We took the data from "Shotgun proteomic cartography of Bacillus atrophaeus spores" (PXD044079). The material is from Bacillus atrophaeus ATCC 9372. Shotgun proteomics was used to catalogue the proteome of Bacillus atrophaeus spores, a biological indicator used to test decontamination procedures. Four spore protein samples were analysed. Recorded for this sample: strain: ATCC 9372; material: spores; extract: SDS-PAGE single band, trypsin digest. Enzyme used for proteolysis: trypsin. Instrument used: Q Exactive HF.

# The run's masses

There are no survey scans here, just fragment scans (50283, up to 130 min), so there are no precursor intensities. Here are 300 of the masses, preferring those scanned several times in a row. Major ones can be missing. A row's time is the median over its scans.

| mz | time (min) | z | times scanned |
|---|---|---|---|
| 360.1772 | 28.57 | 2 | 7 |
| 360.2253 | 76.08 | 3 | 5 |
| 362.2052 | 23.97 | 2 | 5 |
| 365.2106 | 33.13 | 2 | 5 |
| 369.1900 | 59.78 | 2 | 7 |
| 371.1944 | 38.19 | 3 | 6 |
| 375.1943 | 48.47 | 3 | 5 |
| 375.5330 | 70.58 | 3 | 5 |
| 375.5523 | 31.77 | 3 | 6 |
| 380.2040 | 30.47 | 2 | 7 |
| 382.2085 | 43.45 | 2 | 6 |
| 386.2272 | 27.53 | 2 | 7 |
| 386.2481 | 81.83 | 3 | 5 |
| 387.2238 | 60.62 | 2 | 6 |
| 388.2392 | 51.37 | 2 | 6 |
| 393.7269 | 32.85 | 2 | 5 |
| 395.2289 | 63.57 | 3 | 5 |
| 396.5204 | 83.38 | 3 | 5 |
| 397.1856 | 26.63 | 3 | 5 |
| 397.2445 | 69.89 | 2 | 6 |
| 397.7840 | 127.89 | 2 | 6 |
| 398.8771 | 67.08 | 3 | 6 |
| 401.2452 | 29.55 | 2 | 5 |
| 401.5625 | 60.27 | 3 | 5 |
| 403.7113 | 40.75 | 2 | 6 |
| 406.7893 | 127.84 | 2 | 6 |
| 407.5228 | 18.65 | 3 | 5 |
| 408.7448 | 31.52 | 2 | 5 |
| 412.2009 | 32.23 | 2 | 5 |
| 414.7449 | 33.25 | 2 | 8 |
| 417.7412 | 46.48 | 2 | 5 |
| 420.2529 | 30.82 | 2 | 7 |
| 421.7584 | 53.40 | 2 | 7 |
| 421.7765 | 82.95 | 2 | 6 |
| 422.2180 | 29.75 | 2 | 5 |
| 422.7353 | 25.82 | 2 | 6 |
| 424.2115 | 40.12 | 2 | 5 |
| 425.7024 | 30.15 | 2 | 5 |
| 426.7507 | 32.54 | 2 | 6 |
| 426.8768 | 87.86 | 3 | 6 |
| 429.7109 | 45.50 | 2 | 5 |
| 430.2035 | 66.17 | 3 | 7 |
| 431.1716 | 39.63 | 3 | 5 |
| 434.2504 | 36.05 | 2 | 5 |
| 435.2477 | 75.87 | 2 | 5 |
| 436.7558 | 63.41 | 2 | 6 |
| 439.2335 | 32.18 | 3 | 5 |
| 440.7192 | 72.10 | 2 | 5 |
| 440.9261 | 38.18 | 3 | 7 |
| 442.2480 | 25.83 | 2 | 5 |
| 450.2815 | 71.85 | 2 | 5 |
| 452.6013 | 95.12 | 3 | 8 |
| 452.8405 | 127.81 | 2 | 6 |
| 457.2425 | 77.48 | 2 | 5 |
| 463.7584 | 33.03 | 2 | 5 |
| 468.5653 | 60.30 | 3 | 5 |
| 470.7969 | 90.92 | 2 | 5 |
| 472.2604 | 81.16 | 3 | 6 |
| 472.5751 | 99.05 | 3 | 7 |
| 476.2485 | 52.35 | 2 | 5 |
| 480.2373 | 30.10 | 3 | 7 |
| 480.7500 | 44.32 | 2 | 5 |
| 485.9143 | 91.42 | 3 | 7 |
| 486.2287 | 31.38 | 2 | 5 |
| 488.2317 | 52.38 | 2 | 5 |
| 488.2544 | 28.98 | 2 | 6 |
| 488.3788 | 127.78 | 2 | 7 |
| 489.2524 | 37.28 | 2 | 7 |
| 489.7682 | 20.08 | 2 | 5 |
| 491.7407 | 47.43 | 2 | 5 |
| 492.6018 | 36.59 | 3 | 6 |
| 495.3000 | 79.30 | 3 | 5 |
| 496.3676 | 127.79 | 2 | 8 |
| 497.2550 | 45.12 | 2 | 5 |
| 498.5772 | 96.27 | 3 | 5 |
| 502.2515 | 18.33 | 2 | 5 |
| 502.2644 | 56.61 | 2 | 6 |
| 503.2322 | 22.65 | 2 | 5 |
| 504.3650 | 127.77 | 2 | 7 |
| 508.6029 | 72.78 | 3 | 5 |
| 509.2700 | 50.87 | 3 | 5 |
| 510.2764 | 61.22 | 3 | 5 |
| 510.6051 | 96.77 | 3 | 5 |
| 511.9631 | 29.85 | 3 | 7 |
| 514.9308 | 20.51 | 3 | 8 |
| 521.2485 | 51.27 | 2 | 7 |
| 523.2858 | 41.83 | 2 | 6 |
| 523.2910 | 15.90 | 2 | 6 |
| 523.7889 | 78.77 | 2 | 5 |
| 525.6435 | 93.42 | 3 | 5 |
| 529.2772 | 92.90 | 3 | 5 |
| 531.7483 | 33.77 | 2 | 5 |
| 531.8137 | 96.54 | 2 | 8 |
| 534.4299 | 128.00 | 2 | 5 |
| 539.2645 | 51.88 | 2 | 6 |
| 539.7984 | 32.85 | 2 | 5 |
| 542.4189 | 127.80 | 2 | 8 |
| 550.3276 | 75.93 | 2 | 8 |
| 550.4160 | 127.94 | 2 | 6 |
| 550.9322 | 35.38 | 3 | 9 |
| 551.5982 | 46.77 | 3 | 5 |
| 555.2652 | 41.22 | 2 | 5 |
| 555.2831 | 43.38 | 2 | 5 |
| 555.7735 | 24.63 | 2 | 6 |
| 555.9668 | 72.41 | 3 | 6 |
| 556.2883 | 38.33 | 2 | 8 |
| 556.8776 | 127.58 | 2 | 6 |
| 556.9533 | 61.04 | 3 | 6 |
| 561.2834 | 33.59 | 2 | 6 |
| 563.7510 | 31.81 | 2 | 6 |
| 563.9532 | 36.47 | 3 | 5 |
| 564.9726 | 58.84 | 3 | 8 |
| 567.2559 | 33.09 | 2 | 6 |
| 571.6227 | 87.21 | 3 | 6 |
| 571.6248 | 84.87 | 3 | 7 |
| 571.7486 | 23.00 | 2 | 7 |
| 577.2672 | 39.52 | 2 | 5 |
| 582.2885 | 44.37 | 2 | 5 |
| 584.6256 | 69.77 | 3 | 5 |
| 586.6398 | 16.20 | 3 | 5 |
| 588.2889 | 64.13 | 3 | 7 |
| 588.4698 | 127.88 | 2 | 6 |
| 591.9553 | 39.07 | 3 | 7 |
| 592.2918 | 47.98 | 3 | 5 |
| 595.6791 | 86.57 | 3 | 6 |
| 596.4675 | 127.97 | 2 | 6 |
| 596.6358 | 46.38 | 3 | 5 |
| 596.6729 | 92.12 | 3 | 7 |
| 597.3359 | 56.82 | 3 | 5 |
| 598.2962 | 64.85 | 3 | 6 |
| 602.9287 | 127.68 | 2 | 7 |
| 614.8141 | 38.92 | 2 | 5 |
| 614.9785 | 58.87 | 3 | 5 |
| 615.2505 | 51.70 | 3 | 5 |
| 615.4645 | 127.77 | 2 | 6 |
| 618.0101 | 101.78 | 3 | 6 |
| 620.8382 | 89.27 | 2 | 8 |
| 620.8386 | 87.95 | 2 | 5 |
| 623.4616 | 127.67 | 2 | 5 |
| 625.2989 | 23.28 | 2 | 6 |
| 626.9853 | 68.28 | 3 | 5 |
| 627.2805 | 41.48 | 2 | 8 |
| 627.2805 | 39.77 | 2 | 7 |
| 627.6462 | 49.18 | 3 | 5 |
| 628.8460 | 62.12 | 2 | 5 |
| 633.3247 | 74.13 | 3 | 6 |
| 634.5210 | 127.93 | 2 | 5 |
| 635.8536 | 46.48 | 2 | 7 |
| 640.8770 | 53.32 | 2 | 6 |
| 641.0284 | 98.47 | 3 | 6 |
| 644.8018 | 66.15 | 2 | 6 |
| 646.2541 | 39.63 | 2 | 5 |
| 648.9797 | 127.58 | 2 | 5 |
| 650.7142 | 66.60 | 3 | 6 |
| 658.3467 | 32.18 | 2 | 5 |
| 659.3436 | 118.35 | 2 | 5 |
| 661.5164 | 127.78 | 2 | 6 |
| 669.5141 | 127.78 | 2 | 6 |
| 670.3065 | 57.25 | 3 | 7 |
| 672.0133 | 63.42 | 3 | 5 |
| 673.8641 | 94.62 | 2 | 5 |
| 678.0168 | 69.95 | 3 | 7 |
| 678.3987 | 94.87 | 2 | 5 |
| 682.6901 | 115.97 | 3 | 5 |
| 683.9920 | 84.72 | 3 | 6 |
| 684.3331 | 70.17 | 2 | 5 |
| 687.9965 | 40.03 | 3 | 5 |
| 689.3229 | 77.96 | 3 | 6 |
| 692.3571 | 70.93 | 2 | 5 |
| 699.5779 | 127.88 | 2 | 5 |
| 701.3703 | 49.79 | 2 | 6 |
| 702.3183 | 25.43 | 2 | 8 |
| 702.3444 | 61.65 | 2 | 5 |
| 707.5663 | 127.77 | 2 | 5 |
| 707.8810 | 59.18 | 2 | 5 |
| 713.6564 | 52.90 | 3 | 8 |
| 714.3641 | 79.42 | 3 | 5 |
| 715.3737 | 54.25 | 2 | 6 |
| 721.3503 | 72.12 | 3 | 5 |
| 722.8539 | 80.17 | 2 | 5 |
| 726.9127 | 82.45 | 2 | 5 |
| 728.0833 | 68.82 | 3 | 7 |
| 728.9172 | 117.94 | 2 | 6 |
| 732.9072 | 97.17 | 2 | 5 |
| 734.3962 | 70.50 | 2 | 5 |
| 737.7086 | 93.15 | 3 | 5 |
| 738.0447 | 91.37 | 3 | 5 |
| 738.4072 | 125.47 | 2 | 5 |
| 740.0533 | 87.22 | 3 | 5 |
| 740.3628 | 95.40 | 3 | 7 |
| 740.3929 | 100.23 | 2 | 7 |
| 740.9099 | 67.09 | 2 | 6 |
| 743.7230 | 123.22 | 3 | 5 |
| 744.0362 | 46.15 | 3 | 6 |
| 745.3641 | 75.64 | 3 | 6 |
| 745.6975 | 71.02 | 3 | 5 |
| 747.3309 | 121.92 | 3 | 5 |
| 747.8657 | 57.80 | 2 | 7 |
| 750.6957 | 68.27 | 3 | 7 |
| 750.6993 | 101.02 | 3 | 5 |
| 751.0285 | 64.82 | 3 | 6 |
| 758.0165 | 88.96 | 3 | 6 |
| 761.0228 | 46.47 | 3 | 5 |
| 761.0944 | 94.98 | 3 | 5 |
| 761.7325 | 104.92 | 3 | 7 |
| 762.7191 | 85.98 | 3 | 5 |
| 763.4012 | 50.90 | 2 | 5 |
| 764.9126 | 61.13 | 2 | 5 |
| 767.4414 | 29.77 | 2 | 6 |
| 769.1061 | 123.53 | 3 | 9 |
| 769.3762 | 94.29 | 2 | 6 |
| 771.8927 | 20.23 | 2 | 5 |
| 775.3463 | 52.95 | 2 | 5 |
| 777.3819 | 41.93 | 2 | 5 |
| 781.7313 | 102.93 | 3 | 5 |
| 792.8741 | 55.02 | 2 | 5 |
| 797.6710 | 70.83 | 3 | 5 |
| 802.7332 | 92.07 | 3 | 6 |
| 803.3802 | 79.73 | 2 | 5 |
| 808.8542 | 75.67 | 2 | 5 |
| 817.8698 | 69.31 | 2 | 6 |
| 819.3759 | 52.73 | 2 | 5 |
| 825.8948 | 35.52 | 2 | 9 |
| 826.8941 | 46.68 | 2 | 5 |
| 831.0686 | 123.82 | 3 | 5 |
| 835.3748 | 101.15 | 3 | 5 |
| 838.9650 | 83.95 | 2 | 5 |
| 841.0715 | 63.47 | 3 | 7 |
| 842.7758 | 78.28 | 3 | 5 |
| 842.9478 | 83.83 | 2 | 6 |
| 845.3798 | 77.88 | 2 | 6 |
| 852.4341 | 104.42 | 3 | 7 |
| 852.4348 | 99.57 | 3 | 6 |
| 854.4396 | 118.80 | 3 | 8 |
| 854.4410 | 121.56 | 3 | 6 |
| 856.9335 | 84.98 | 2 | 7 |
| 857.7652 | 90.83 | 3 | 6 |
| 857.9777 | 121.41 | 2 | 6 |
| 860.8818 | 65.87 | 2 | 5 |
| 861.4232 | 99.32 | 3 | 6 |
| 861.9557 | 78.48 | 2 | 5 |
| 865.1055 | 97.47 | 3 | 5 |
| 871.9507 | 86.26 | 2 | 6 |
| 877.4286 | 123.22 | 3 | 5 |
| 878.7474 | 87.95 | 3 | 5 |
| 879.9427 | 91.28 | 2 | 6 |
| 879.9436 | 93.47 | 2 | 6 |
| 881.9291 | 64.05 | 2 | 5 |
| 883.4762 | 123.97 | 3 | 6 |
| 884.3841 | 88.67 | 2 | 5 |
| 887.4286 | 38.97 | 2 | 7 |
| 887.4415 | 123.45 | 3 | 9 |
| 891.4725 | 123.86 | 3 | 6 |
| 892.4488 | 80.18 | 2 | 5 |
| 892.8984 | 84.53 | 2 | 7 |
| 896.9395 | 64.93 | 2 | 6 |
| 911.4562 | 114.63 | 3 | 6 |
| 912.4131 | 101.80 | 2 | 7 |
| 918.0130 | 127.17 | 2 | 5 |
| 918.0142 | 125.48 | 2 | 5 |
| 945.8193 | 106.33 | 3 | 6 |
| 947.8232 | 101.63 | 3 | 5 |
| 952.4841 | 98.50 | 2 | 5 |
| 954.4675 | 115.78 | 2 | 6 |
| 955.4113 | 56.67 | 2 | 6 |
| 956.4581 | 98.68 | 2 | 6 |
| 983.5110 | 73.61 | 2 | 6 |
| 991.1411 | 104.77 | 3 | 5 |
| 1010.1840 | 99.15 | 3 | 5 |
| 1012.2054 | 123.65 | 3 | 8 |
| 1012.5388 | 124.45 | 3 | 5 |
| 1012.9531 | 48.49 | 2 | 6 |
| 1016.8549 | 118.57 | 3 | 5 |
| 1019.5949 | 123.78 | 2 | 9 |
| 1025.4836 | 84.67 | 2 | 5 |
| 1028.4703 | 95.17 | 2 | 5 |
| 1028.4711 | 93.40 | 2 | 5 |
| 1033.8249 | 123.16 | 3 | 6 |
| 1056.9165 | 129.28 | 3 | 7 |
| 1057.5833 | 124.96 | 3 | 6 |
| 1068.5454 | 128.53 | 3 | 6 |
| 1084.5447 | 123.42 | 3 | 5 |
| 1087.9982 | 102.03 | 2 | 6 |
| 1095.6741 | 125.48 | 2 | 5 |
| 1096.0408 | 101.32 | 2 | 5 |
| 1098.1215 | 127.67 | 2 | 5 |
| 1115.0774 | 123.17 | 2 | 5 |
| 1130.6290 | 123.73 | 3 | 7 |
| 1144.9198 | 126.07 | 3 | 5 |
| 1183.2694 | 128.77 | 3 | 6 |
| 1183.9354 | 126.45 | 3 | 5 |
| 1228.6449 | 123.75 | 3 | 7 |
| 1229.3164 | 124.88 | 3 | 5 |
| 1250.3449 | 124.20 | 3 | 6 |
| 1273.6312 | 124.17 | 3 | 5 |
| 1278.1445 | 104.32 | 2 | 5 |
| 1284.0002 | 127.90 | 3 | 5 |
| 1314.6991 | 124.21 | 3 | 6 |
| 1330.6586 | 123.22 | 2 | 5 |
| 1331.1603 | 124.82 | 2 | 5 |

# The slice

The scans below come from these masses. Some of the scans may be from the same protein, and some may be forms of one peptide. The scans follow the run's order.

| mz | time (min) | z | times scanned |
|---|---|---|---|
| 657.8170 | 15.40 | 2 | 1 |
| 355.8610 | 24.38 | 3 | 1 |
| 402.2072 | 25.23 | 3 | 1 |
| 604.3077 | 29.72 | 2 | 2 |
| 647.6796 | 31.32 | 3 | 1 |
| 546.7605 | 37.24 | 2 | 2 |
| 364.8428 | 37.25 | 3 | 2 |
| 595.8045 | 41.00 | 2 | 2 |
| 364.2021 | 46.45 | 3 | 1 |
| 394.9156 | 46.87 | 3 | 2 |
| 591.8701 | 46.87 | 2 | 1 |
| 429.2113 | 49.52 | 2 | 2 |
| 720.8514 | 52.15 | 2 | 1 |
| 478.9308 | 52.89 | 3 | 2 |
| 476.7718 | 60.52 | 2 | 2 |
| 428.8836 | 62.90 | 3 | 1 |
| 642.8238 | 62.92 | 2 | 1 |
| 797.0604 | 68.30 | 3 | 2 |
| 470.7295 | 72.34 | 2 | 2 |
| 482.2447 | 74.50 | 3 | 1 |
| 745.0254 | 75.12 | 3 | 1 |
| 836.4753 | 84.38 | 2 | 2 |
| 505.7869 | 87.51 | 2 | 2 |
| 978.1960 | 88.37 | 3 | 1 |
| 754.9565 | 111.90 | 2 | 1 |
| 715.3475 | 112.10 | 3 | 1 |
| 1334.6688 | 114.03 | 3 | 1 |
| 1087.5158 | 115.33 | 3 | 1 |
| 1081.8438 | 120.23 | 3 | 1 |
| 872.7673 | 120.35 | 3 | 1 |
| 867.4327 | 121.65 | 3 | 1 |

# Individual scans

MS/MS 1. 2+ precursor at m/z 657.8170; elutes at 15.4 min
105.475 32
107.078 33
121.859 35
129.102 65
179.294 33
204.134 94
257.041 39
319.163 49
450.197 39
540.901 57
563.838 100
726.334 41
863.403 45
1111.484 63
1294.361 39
Candidates:
#1 KGEHHYIMDGK [0.90]
Marked peaks:
mz,ion
204.134,y2
129.102,y1-H2O
1111.484,b9
319.163,y3
863.403,y7
726.334,y6
450.197,y4

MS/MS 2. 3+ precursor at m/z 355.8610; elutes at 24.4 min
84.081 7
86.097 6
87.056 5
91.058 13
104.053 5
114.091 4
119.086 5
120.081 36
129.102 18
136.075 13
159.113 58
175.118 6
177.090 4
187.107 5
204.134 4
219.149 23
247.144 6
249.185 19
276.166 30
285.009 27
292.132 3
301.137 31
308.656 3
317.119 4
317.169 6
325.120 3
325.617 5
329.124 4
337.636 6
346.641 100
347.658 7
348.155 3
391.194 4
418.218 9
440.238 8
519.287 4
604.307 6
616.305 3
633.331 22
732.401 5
Candidates:
#1 SVFVNKDTR [0.99]
Marked peaks:
mz,ion
159.113,a2
120.081,immonium F
276.166,y2
633.331,y5
440.238,y7^2
84.081,immonium K-NH3
317.169,y5^2
175.118,y1
187.107,b2
87.056,immonium N
732.401,y6
391.194,y3
519.287,y4
616.305,y5-NH3
308.656,y5-NH3^2

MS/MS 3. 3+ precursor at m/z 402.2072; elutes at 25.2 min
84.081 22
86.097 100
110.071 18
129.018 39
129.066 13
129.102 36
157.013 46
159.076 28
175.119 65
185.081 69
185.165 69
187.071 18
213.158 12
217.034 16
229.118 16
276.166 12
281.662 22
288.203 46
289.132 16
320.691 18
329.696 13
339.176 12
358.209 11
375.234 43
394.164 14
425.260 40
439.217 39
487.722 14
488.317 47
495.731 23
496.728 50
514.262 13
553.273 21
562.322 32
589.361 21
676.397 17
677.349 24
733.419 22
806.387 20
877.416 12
Candidates:
#1 VLDAEDHHIR [0.99]
Marked peaks:
mz,ion
86.097,immonium L/I
185.165,a2
175.119,y1
496.728,y8^2
288.203,y2
425.260,y3
439.217,y7^2
562.322,y4
159.076,int(DA-CO)
677.349,y5
281.662,y4^2
553.273,y9^2
806.387,y6
187.071,int(DA)
110.071,immonium H
229.118,int(LD)
487.722,y8-H2O^2
339.176,y5^2
213.158,b2
877.416,y7
Looks chimeric with: AGSTLVTR/2 at m/z 402.73, with b2 129.066, y2 276.166, y3 375.234, y4 488.317, y5 589.361, y6 676.397, y7 733.419

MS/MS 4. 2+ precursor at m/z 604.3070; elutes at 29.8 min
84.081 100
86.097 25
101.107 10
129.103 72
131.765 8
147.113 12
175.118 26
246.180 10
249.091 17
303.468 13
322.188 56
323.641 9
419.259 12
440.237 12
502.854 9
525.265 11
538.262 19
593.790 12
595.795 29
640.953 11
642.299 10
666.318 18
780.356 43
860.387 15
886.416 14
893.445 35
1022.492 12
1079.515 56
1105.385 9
Candidates:
#1 KGEINQSEFR [0.99]
Marked peaks:
mz,ion
84.081,immonium K-NH3
1079.515,y9
322.188,y2
780.356,y6
893.445,y7
595.795,precursor-NH3^2
175.118,y1
86.097,immonium L/I
538.262,y4
666.318,y5
886.416,b8
1022.492,y8
525.265,b5-NH3
101.107,a1

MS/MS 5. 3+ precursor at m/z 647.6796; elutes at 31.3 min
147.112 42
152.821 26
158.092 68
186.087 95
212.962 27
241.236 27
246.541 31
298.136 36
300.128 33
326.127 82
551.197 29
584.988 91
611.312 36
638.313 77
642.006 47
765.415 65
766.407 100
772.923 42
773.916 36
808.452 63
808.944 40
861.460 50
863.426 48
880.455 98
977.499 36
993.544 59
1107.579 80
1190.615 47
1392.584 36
Candidates:
#1 MGHAGAIISGGKGTADEKIK [0.90]
Marked peaks:
mz,ion
584.988,y18^3
326.127,b3
638.313,b7
808.452,y17^2
861.460,y8
642.006,precursor-NH3^3
1190.615,y12
772.923,y16^2
147.112,y1
298.136,a3
611.312,b14-NH3^2

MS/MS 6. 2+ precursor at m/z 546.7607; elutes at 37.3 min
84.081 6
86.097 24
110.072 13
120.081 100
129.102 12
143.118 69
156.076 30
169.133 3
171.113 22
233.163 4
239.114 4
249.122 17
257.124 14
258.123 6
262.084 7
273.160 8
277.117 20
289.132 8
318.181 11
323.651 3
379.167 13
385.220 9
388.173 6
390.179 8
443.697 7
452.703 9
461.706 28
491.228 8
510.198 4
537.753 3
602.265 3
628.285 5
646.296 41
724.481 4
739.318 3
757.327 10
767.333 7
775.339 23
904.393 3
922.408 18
Candidates:
#1 GLFETC[+57.0215]KTH [0.99]
Marked peaks:
mz,ion
120.081,immonium F
143.118,a2
646.296,y5
156.076,y1
461.706,y7^2
86.097,immonium L/I
775.339,y6
171.113,b2
277.117,int(FE)
922.408,y7
249.122,int(FE-CO)
257.124,y2
379.167,y6-H2O^2
110.072,immonium H
318.181,b3
757.327,y6-H2O
452.703,y7-H2O^2
385.220,y3
289.132,int(C[+57.0215]K)
491.228,int(TC[+57.0215]KT)
390.179,int(TC[+57.0215]K)
262.084,int(TC[+57.0215])
388.173,y6^2
84.081,immonium K-NH3
628.285,y5-H2O
239.114,y2-H2O
537.753,precursor-H2O^2
904.393,y7-H2O
323.651,y5^2

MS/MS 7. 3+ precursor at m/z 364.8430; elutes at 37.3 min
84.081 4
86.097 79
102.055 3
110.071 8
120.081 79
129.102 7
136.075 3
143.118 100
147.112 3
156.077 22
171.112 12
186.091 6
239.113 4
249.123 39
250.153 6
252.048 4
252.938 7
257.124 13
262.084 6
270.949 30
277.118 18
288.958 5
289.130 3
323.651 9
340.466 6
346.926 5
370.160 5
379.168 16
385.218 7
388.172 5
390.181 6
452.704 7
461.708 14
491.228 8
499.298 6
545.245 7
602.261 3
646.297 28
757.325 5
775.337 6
Same neutral mass as scan 6, at another charge and at about the same time. Shared peaks include scan 6's y1, y2, y3, y5, y5^2, y6, y6^2 and y7^2.
Candidates:
#1 GLFETC[+57.0215]KTH [0.99]
Marked peaks:
mz,ion
143.118,a2
120.081,immonium F
86.097,immonium L/I
249.123,int(FE-CO)
646.297,y5
156.077,y1
277.118,int(FE)
379.168,y6-H2O^2
461.708,y7^2
257.124,y2
171.112,b2
323.651,y5^2
110.071,immonium H
491.228,int(TC[+57.0215]KT)
385.218,y3
452.704,y7-H2O^2
545.245,y4
390.181,int(TC[+57.0215]K)
262.084,int(TC[+57.0215])
775.337,y6
388.172,y6^2
757.325,y6-H2O
84.081,immonium K-NH3
239.113,y2-H2O
289.130,int(C[+57.0215]K)
102.055,immonium E

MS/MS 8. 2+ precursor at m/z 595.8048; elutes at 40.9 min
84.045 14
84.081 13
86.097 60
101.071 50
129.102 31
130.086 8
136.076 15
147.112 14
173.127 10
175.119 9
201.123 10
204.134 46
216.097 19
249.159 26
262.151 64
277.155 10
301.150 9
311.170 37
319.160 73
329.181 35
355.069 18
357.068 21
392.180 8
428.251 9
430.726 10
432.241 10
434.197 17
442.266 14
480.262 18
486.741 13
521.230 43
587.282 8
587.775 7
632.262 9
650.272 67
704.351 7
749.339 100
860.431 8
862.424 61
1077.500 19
Candidates:
#1 ISQLVESGDSR [0.99]
Marked peaks:
mz,ion
749.339,y7
650.272,y6
262.151,y2
862.424,y8
86.097,immonium L/I
101.071,immonium Q
521.230,y5
311.170,b3-H2O
329.181,b3
216.097,int(SQ)
434.197,y4
442.266,b4
84.045,immonium E-H2O
486.741,y9-H2O^2
173.127,a2
201.123,b2
428.251,int(SQLV)
175.119,y1
632.262,y6-H2O

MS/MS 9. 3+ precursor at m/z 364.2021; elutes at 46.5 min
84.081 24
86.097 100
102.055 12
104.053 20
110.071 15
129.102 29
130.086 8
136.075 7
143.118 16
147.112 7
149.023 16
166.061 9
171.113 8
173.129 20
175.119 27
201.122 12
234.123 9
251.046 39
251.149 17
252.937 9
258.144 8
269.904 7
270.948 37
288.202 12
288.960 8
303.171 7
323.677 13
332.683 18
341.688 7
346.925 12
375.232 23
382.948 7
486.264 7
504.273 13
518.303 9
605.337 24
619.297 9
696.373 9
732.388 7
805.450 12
Candidates:
#1 MKVIDESIR [0.99]
Marked peaks:
mz,ion
86.097,immonium L/I
175.119,y1
84.081,immonium K-NH3
375.232,y3
104.053,immonium M
504.273,y4
102.055,immonium E
288.202,y2
619.297,y5
732.388,y6
486.264,y4-H2O

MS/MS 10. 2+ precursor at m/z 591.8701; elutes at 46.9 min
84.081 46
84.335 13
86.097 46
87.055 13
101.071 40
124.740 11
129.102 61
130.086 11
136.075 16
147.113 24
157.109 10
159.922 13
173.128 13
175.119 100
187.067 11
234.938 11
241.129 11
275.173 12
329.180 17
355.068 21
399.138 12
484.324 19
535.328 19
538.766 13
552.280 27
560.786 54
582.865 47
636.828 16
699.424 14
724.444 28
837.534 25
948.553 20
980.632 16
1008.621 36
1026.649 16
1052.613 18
Candidates:
#1 LSQLTRPVIR [0.90]
Marked peaks:
mz,ion
175.119,y1
582.865,precursor-H2O^2
86.097,immonium L/I
101.071,immonium Q
1008.621,b9
724.444,y6-NH3
837.534,y7-NH3
484.324,y4
535.328,y9^2
1052.613,y9-NH3
329.180,b3
980.632,a9
173.128,a2
157.109,y1-H2O

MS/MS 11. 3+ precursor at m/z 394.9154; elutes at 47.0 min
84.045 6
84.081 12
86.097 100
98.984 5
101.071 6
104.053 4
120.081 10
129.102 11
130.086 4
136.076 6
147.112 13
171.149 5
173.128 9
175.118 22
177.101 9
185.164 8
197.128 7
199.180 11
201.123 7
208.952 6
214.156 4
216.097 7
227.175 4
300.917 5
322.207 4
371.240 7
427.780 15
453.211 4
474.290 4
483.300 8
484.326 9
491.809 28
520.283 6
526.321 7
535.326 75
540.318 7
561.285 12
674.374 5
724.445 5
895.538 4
Same neutral mass as scan 10, in a different charge state and at about the same time. Recurring here: scan 10's y1, y4 and y9^2.
Candidates:
#1 LSQLTRPVIR [0.99]
Marked peaks:
mz,ion
86.097,immonium L/I
535.326,y9^2
491.809,y8^2
175.118,y1
427.780,y7^2
484.326,y4
173.128,a2
483.300,y8-NH3^2
371.240,y6^2
216.097,int(SQ)
197.128,int(PV)
526.321,y9-H2O^2
201.123,b2
101.071,immonium Q
84.045,immonium Q-NH3
724.445,y6-NH3
895.538,b8

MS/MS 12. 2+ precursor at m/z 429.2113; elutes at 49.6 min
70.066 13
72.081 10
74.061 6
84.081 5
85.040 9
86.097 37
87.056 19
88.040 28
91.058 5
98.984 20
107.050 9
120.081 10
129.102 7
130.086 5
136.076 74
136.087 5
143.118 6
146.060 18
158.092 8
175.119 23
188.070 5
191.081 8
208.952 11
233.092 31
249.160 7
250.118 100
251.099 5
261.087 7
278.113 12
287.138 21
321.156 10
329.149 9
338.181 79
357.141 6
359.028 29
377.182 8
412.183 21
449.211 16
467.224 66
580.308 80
Candidates: not identified

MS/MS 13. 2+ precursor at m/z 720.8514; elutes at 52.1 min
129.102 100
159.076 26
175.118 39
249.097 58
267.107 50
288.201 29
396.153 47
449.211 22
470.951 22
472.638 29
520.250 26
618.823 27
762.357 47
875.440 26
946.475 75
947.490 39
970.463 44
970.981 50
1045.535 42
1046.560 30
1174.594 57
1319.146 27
Candidates:
#1 EHEVAISEEELR [0.99]
Marked peaks:
mz,ion
946.475,y8
249.097,b2-H2O
1174.594,y10
267.107,b2
396.153,b3
762.357,y6
1045.535,y9
175.118,y1
288.201,y2
875.440,y7

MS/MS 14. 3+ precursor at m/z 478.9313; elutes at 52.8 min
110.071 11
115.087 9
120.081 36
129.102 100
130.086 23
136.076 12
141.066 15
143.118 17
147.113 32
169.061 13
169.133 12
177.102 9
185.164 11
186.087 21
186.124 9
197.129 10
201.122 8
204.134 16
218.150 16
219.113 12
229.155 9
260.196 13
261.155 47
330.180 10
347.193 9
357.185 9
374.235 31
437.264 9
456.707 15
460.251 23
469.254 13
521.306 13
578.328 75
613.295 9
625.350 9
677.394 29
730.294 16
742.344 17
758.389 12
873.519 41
Candidates:
#1 ANM[+15.9949]TKPVVGFIGGK [0.99]
Marked peaks:
mz,ion
129.102,y1-H2O
578.328,y6
261.155,y3
873.519,y9
120.081,immonium F
147.113,y1
374.235,y4
677.394,y7
130.086,y1-NH3
186.087,b2
204.134,y2
521.306,y5
169.061,b2-NH3
758.389,b7
169.133,int(PV-CO)
197.129,int(PV)
437.264,y9^2
625.350,y12^2
186.124,y2-H2O

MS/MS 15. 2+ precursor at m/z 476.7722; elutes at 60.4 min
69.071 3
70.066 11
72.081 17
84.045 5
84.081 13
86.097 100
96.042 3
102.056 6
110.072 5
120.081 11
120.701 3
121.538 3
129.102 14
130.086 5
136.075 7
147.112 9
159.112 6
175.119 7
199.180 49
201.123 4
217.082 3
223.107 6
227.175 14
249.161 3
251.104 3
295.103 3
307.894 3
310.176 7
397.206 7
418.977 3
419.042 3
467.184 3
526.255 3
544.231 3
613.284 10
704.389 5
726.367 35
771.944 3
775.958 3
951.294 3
Candidates:
#1 LILSESYK [0.75]
#2 IILSESYK [0.25]
Marked peaks (best match):
mz,ion
86.097,immonium L/I
199.180,a2
726.367,y6
227.175,b2
129.102,y1-H2O
84.081,immonium K-NH3
613.284,y5
147.112,y1
310.176,y2
397.206,y3
136.075,immonium Y
102.056,immonium E
223.107,int(SY-CO)
130.086,y1-NH3
84.045,immonium E-H2O
201.123,int(LS)
217.082,int(SE)
526.255,y4
251.104,int(SY)

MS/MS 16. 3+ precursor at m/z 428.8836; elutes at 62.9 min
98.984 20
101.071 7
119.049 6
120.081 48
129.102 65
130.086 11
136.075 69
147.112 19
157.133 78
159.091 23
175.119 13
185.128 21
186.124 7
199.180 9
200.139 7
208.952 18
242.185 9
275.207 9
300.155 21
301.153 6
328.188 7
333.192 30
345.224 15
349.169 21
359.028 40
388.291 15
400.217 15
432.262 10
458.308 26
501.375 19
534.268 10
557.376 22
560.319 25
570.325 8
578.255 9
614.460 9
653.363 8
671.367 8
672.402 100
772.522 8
Candidates:
#1 YGKGDGFGAVWK [0.90]
Marked peaks:
mz,ion
136.075,immonium Y
129.102,y1-H2O
120.081,immonium F
333.192,y2
560.319,y5
159.091,immonium W
147.112,y1
130.086,y1-NH3
432.262,y3
578.255,b6
Looks chimeric with: KGDVLGTLILKK/3 at m/z 428.95, with b2 186.124, y2 275.207, y3 388.291, b4 400.217, y4 501.375, b6 570.325, y5 614.460, b7 671.367

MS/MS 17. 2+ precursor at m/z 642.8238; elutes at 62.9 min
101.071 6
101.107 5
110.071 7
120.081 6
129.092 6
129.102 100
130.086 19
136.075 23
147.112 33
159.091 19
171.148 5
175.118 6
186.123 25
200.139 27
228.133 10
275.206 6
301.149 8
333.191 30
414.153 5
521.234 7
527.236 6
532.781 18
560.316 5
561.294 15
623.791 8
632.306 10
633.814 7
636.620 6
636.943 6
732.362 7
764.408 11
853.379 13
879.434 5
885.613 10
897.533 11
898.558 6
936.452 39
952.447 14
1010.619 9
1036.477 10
Same neutral mass as scan 16, at another charge and at about the same time. Shared peaks include scan 16's y1, y2 and y5.
Candidates:
#1 YGKGDGFGAVWK [0.99]
Marked peaks:
mz,ion
129.102,y1-H2O
936.452,y9
147.112,y1
333.191,y2
136.075,immonium Y
159.091,immonium W
130.086,y1-NH3
532.781,y10^2
561.294,y11^2
952.447,b10
853.379,b9
764.408,y7
228.133,int(GAV)
521.234,b5
633.814,precursor-H2O^2
120.081,immonium F
101.107,immonium K
879.434,y8
560.316,y5
Looks chimeric with: KGDVLGTLILKK/2 at m/z 642.92, with b2 186.123, y2 275.206, b3 301.149, y8 885.613, b9 897.533, b10 1010.619

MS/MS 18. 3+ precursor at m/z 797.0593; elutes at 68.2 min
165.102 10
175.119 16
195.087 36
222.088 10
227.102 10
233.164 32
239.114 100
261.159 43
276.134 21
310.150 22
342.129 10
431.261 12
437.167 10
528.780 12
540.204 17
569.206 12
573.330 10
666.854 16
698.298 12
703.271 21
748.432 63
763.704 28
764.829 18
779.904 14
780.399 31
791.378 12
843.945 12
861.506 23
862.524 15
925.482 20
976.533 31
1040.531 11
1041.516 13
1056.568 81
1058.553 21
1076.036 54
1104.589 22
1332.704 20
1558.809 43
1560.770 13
Candidates:
#1 THADDYKPEDLQDISSSIAKR [0.99]
Marked peaks:
mz,ion
239.114,b2
748.432,y7
1076.036,y19^2
1558.809,y14
976.533,y9
861.506,y8
1104.589,y10
310.150,b3
703.271,b6
1332.704,y12
925.482,y16^2
764.829,b13^2
540.204,b5
666.854,y12^2
175.119,y1
779.904,y14^2
698.298,int(PEDLQD)
843.945,y15^2
791.378,precursor-NH3^3
431.261,y8^2
1040.531,y18^2
227.102,int(PE)
342.129,int(PED)

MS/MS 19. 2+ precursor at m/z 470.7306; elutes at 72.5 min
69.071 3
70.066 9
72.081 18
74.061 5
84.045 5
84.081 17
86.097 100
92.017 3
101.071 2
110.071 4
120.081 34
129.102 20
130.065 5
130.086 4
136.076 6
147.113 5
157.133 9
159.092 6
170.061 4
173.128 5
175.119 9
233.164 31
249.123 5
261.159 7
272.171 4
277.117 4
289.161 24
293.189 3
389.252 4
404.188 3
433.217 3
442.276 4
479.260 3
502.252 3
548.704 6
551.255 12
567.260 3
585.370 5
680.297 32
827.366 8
Candidates:
#1 IFEFDNR [0.99]
Marked peaks:
mz,ion
86.097,immonium L/I
120.081,immonium F
680.297,y5
233.164,a2
289.161,y2
551.255,y4
175.119,y1
827.366,y6
261.159,b2
84.045,immonium E-H2O
249.123,int(FE-CO)
277.117,int(FE)
404.188,y3

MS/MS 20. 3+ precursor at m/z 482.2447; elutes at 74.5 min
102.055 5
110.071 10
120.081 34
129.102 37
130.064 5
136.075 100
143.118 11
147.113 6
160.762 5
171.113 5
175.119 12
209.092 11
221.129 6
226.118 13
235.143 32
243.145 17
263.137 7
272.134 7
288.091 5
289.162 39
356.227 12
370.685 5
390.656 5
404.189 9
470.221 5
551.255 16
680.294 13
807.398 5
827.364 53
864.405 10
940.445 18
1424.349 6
Against scan 19, this peptide measures about 504.27 Da heavier. Recurring here: scan 19's y1, y2, y3, y4, y5 and y6.
Candidates:
#1 YVNKIFEFDNR [0.99]
Marked peaks:
mz,ion
136.075,immonium Y
827.364,y6
289.162,y2
120.081,immonium F
235.143,a2
940.445,y7
243.145,int(NK)
551.255,y4
680.294,y5
175.119,y1
356.227,int(NKI)
404.189,y3
272.134,y2-NH3
263.137,b2
102.055,immonium E

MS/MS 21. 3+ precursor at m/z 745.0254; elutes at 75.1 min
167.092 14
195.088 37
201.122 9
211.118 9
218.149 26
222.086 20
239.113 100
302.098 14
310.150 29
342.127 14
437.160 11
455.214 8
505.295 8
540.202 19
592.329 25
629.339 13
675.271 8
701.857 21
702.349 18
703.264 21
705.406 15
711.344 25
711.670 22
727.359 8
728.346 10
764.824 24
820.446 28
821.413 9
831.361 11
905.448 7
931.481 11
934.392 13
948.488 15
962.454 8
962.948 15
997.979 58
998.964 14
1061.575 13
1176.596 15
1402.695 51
Relative to scan 18, this peptide measures about 156.10 Da lighter. Shared peaks include that scan's b2, b3, b5, b6 and b13^2. Moved by the same mass: scan 18's y7 to 592.329 (y6 here), y8 to 705.406 (y7 here), y9 to 820.446 (y8 here), y10 to 948.488 (y9 here), y12 to 1176.596 (y11 here).
Candidates:
#1 THADDYKPEDLQDISSSIAK [0.99]
Marked peaks:
mz,ion
239.113,b2
997.979,y18^2
1402.695,y13
310.150,b3
820.446,y8
218.149,y2
592.329,y6
764.824,b13^2
701.857,y13^2
703.264,b6
540.202,b5
1176.596,y11
705.406,y7
948.488,y9
962.948,y17^2 isotope
342.127,int(PED)
302.098,int(ADD)
1061.575,y10
831.361,b7
931.481,y9-NH3
201.122,y2-NH3
211.118,a2
962.454,y17^2
505.295,y5
455.214,int(PEDL)
675.271,a6

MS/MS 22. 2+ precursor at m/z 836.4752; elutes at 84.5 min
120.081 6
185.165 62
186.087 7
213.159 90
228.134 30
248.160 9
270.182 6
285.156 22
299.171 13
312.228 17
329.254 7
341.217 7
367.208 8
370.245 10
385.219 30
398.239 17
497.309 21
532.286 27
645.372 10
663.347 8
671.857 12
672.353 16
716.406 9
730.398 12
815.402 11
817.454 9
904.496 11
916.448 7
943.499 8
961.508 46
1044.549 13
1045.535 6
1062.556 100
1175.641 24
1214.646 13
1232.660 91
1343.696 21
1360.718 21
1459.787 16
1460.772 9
Candidates:
#1 VIVQGITGSTALFHTK [0.99]
Marked peaks:
mz,ion
1062.556,y10
1232.660,y12
213.159,b2
185.165,a2
961.508,y9
228.134,int(VQ)
385.219,y3
532.286,y4
1175.641,y11
285.156,int(VQG)
1343.696,y13-NH3
1360.718,y13
497.309,b5
312.228,b3
398.239,int(IVQG)
672.353,y13-NH3^2
1459.787,y14
1044.549,y10-H2O
1214.646,y12-H2O
299.171,int(QGI)
671.857,y13-H2O^2
730.398,y14^2
645.372,y5
248.160,y2
817.454,y7
716.406,y6
943.499,y9-H2O
367.208,y3-H2O
341.217,int(IVQ)
186.087,int(QG)
120.081,immonium F
1045.535,y10-NH3

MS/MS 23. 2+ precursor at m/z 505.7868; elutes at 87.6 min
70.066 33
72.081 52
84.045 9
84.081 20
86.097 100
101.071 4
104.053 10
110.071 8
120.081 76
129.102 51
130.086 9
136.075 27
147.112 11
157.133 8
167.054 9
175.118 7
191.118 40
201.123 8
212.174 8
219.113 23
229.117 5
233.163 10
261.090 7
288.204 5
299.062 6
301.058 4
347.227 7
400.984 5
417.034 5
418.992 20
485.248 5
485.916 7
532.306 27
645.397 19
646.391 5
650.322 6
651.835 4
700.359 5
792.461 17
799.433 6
Candidates:
#1 AFFLGQSIK [0.99]
Marked peaks:
mz,ion
86.097,immonium L/I
120.081,immonium F
129.102,y1-H2O
191.118,a2
532.306,y5
219.113,b2
84.081,immonium K-NH3
645.397,y6
792.461,y7
147.112,y1
130.086,y1-NH3
84.045,immonium Q-NH3
201.123,int(SI)
347.227,y3
101.071,immonium Q

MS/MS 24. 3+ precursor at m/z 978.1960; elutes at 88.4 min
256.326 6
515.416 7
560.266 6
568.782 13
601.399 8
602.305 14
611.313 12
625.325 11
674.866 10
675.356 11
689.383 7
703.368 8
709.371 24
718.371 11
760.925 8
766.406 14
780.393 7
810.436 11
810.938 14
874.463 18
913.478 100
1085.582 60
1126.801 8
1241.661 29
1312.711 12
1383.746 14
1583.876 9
Candidates: unidentified

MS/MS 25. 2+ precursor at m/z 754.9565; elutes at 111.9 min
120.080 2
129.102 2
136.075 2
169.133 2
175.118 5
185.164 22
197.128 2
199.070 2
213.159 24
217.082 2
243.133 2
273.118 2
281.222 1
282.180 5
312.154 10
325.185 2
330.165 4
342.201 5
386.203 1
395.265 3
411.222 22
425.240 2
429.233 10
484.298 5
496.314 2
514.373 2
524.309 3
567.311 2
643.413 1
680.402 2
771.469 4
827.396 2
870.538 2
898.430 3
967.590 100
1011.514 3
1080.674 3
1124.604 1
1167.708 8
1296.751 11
Candidates:
#1 VIESIPVQELLIR [0.99]
Marked peaks:
mz,ion
967.590,y8
213.159,b2
411.222,b4-H2O
185.164,a2
1296.751,y11
429.233,b4
312.154,int(IES-H2O)
1167.708,y10
484.298,y8^2
342.201,b3
175.118,y1
330.165,int(IES)
771.469,y6
1080.674,y9
524.309,b5-H2O
243.133,int(IE)
199.070,int(ES-H2O)
217.082,int(ES)
325.185,int(PVQ)
567.311,int(PVQEL)
514.373,y4
197.128,int(PV)
870.538,y7
169.133,int(PV-CO)
643.413,y5
Looks chimeric with: GSQLLIASMYDAIK/2 at m/z 755.40, with b3 273.118, b4 386.203, y7 827.396, y8 898.430, y9 1011.514, y10 1124.604

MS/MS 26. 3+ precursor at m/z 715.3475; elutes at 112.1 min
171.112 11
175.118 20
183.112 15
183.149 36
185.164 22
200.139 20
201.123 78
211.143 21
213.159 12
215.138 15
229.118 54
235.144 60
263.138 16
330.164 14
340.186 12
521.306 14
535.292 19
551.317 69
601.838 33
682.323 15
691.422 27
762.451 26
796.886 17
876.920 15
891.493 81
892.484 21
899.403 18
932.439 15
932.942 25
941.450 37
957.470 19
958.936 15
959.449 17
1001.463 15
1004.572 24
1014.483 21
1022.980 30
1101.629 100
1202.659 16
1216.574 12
Candidates:
#1 VYEDEHVLAFLDISQVTK and a calcium ion in place of two protons (+37.947 Da), position not fixed by the fragments [0.30]
Marked peaks:
mz,ion
235.144,a2
941.450,y8
1022.980,y17^2
932.942,y16-NH3^2
1014.483,y17-NH3^2
899.403,b15^2
263.138,b2
932.439,y16-H2O^2
876.920,y15^2
682.323,y17^3

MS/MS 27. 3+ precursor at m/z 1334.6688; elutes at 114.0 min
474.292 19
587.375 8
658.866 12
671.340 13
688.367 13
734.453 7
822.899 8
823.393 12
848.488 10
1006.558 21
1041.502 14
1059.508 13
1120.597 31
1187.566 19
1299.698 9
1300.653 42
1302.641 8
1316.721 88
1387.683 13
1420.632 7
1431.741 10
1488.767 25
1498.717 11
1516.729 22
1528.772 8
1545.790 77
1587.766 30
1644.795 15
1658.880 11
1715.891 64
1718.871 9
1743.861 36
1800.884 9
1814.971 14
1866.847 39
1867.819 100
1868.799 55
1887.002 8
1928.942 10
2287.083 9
Candidates:
#1 SGTLTYEAVHQLSEAGVGQSTAVGIGGDPVNGTNFIDVLK [0.99]
Marked peaks:
mz,ion
1316.721,y12
1545.790,y15
1715.891,y17
1300.653,b12
1743.861,b17
1120.597,y10
1587.766,b15
1488.767,y14
1516.729,b14
1006.558,y9
474.292,y4
1187.566,b11
1644.795,b16
1041.502,b10-H2O
1814.971,y18
1059.508,b10
1387.683,b13
658.866,y12^2
823.393,b8
1658.880,y16
1498.717,b31^2
848.488,y7
1431.741,y13
1928.942,b19
2287.083,b23
1800.884,b18
1299.698,y12-NH3
822.899,b16^2
587.375,y5
1528.772,y15-NH3
734.453,y6

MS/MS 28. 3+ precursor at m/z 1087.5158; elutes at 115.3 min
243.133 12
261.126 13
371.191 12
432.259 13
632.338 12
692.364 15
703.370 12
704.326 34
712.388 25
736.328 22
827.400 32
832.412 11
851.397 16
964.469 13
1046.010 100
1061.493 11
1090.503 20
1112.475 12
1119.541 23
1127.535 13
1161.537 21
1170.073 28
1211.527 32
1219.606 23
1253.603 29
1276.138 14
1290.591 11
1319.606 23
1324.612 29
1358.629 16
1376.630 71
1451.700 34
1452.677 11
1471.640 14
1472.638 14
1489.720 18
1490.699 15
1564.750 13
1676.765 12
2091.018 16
Candidates:
#1 AFNEDPETHAVIM[+15.9949]IGEIGGTAEEEAAEWVK isolated at M+1 [0.90]
Marked peaks:
mz,ion
1376.630,y13
1211.527,b11
1324.612,b12
1319.606,y12
736.328,b13^2
1161.537,y10
1090.503,y9
1489.720,y14
1358.629,y13-H2O
1472.638,b13 isotope
1471.640,b13
432.259,y3
261.126,int(IM[+15.9949])
703.370,y6
632.338,y5
243.133,int(EI)
832.412,y7

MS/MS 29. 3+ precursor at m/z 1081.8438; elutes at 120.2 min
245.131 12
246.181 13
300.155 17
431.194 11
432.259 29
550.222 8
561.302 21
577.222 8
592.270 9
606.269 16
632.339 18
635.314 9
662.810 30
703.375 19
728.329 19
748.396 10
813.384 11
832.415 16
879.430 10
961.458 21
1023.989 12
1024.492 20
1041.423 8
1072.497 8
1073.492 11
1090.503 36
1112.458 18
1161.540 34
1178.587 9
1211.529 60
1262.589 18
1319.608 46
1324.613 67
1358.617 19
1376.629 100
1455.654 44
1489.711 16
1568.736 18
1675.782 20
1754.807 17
Candidates:
#1 AFNEDPETHAVIMIGEIGGTAEEEAAEWVK [0.99]
Marked peaks:
mz,ion
1376.629,y13
1324.613,b12
1211.529,b11
1319.608,y12
1455.654,b13
1090.503,y9
1161.540,y10
662.810,b12^2
432.259,y3
961.458,y8
561.302,y4
1675.782,y16
1358.617,y13-H2O
728.329,b13^2
703.375,y6
632.339,y5
1112.458,b10
1568.736,b14
1262.589,y11
300.155,int(IGE)
1754.807,b16
832.415,y7
1489.711,y14
606.269,b11^2
246.181,y2
245.131,int(IM)
431.194,int(MIGE)
813.384,b15^2
635.314,int(PETHAV)
577.222,b5
1041.423,b9
1072.497,y9-H2O

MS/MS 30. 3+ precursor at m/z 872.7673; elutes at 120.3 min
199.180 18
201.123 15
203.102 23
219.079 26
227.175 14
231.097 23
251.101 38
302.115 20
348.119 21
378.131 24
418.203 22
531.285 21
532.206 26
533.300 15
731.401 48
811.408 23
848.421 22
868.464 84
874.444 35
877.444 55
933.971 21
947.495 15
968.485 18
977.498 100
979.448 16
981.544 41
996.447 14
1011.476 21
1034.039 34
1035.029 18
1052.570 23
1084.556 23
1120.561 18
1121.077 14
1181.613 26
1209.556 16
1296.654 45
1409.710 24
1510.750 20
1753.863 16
Candidates:
#1 TEM[+15.9949]ATISIDQTIDEAIHSIINER [0.99]
Marked peaks:
mz,ion
977.498,y17^2
868.464,y7
877.444,y15^2
731.401,y6
1296.654,y11
981.544,y8
1034.039,y18^2
219.079,int(M[+15.9949]A)
1181.613,y10
532.206,b5-H2O
378.131,b3
1409.710,y12
231.097,b2
1052.570,y9
1084.556,y19^2
811.408,y14-NH3^2
203.102,a2
418.203,y3
348.119,int(EM[+15.9949]A)
933.971,y16^2
531.285,y4
968.485,y17-H2O^2
199.180,int(II-CO)
1753.863,y15
201.123,int(IS)
227.175,int(II)

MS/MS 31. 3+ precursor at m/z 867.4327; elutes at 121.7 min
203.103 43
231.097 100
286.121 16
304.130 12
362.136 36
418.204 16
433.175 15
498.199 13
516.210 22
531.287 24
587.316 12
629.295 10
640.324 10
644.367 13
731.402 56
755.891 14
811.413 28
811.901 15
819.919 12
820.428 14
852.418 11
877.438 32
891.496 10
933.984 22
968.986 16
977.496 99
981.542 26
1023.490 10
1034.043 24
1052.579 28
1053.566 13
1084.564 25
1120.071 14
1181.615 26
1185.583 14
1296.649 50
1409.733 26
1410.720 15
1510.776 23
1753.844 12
Compared with scan 30, this peptide measures about 16.00 Da lighter. Recurring here: scan 30's y11, y12, y15, y15^2, y16^2, y17^2, y18^2 and y19^2. Moved by the same mass: scan 30's b3 to 362.136.
Candidates:
#1 TEMATISIDQTIDEAIHSIINER [0.99]
Marked peaks:
mz,ion
231.097,b2
977.496,y17^2
731.402,y6
1296.649,y11
203.103,a2
362.136,b3
877.438,y15^2
811.413,y14-NH3^2
1052.579,y9
981.542,y8
1409.733,y12
1181.615,y10
1084.564,y19^2
1034.043,y18^2
531.287,y4
1510.776,y13
933.984,y16^2
516.210,b5-H2O
418.204,y3
968.986,y17-NH3^2
286.121,int(MAT-H2O)
433.175,b4
820.428,y14^2 isotope
755.891,y13^2
1185.583,y21^2
1120.071,y20^2
644.367,y5
819.919,y14^2
304.130,int(MAT)
1753.844,y15
629.295,b6-H2O
640.324,y11-NH3^2

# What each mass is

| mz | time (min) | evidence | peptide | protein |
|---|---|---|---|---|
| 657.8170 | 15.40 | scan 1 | KGEHHYIMDGK | YugS (A0ABN3ZC52) |
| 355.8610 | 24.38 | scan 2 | SVFVNKDTR | sucD |
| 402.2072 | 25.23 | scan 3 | VLDAEDHHIR | YugS (A0ABN3ZC52) |
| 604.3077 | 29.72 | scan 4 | KGEINQSEFR | YugS (A0ABN3ZC52) |
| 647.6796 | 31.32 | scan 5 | MGHAGAIISGGKGTADEKIK | sucD |
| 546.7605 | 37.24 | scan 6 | GLFETC[+57.0215]KTH | sucD |
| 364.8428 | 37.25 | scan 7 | GLFETC[+57.0215]KTH | sucD |
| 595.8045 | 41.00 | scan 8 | ISQLVESGDSR | YugS (A0ABN3ZC52) |
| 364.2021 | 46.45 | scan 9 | MKVIDESIR | Two-component response regulator (A0ABN3ZEM2) |
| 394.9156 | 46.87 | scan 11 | LSQLTRPVIR | YugS (A0ABN3ZC52) |
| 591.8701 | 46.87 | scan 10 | LSQLTRPVIR | YugS (A0ABN3ZC52) |
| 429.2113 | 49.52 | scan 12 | no label | - |
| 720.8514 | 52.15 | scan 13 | EHEVAISEEELR | YugS (A0ABN3ZC52) |
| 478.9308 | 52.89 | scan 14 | ANM[+15.9949]TKPVVGFIGGK | sucD |
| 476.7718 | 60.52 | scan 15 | LILSESYK (I or L uncertain) | YugS (A0ABN3ZC52) |
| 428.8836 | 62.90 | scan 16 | YGKGDGFGAVWK | Hit-family hydrolase (A0ABM5LU96) |
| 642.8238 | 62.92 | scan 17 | YGKGDGFGAVWK | Hit-family hydrolase (A0ABM5LU96) |
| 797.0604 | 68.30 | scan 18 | THADDYKPEDLQDISSSIAKR | Hit-family hydrolase (A0ABM5LU96) |
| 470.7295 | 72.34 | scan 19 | IFEFDNR | YugS (A0ABN3ZC52) |
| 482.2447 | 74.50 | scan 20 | YVNKIFEFDNR | YugS (A0ABN3ZC52) |
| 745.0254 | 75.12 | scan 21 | THADDYKPEDLQDISSSIAK | Hit-family hydrolase (A0ABM5LU96) |
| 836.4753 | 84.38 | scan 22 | VIVQGITGSTALFHTK | sucD |
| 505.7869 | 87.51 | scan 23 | AFFLGQSIK | YugS (A0ABN3ZC52) |
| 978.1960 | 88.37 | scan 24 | no label | - |
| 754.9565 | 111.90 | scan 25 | VIESIPVQELLIR | YugS (A0ABN3ZC52) |
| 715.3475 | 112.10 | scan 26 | VYEDEHVLAFLDISQVTK, carrying a calcium ion in place of two protons (+37.947 Da) at an undetermined site (only a guess) | Hit-family hydrolase (A0ABM5LU96), if the peptide is right |
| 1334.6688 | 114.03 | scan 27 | SGTLTYEAVHQLSEAGVGQSTAVGIGGDPVNGTNFIDVLK | sucD |
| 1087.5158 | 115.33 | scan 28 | AFNEDPETHAVIM[+15.9949]IGEIGGTAEEEAAEWVK isolated at M+1 | sucD |
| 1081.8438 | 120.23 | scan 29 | AFNEDPETHAVIMIGEIGGTAEEEAAEWVK | sucD |
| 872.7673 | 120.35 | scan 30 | TEM[+15.9949]ATISIDQTIDEAIHSIINER | YugS (A0ABN3ZC52) |
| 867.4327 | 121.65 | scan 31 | TEMATISIDQTIDEAIHSIINER | YugS (A0ABN3ZC52) |

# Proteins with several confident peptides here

- Scans 1, 3, 4, 8, 10, 11, 13, 15, 19, 20, 23, 25, 30 and 31: 12 peptides of YugS (BATR1942_13485, A0ABN3ZC52). These scans cover residues 34-44, 174-214, 224-246, 272-303, 353-363 and 411-420 of its 429 residues.
- Scans 2, 5, 6, 7, 14, 22, 27, 28 and 29: 7 peptides of Succinate--CoA ligase [ADP-forming] subunit alpha (sucD, A0ABM5LWL2). These scans cover residues 2-26, 154-237, 245-264 and 292-300 of its 300 residues.
- Scans 16, 17, 18 and 21: 3 peptides of Hit-family hydrolase (BATR1942_02645, A0ABM5LU96). These scans cover residues 109-141 of its 145 residues. Scan 26 may belong here too.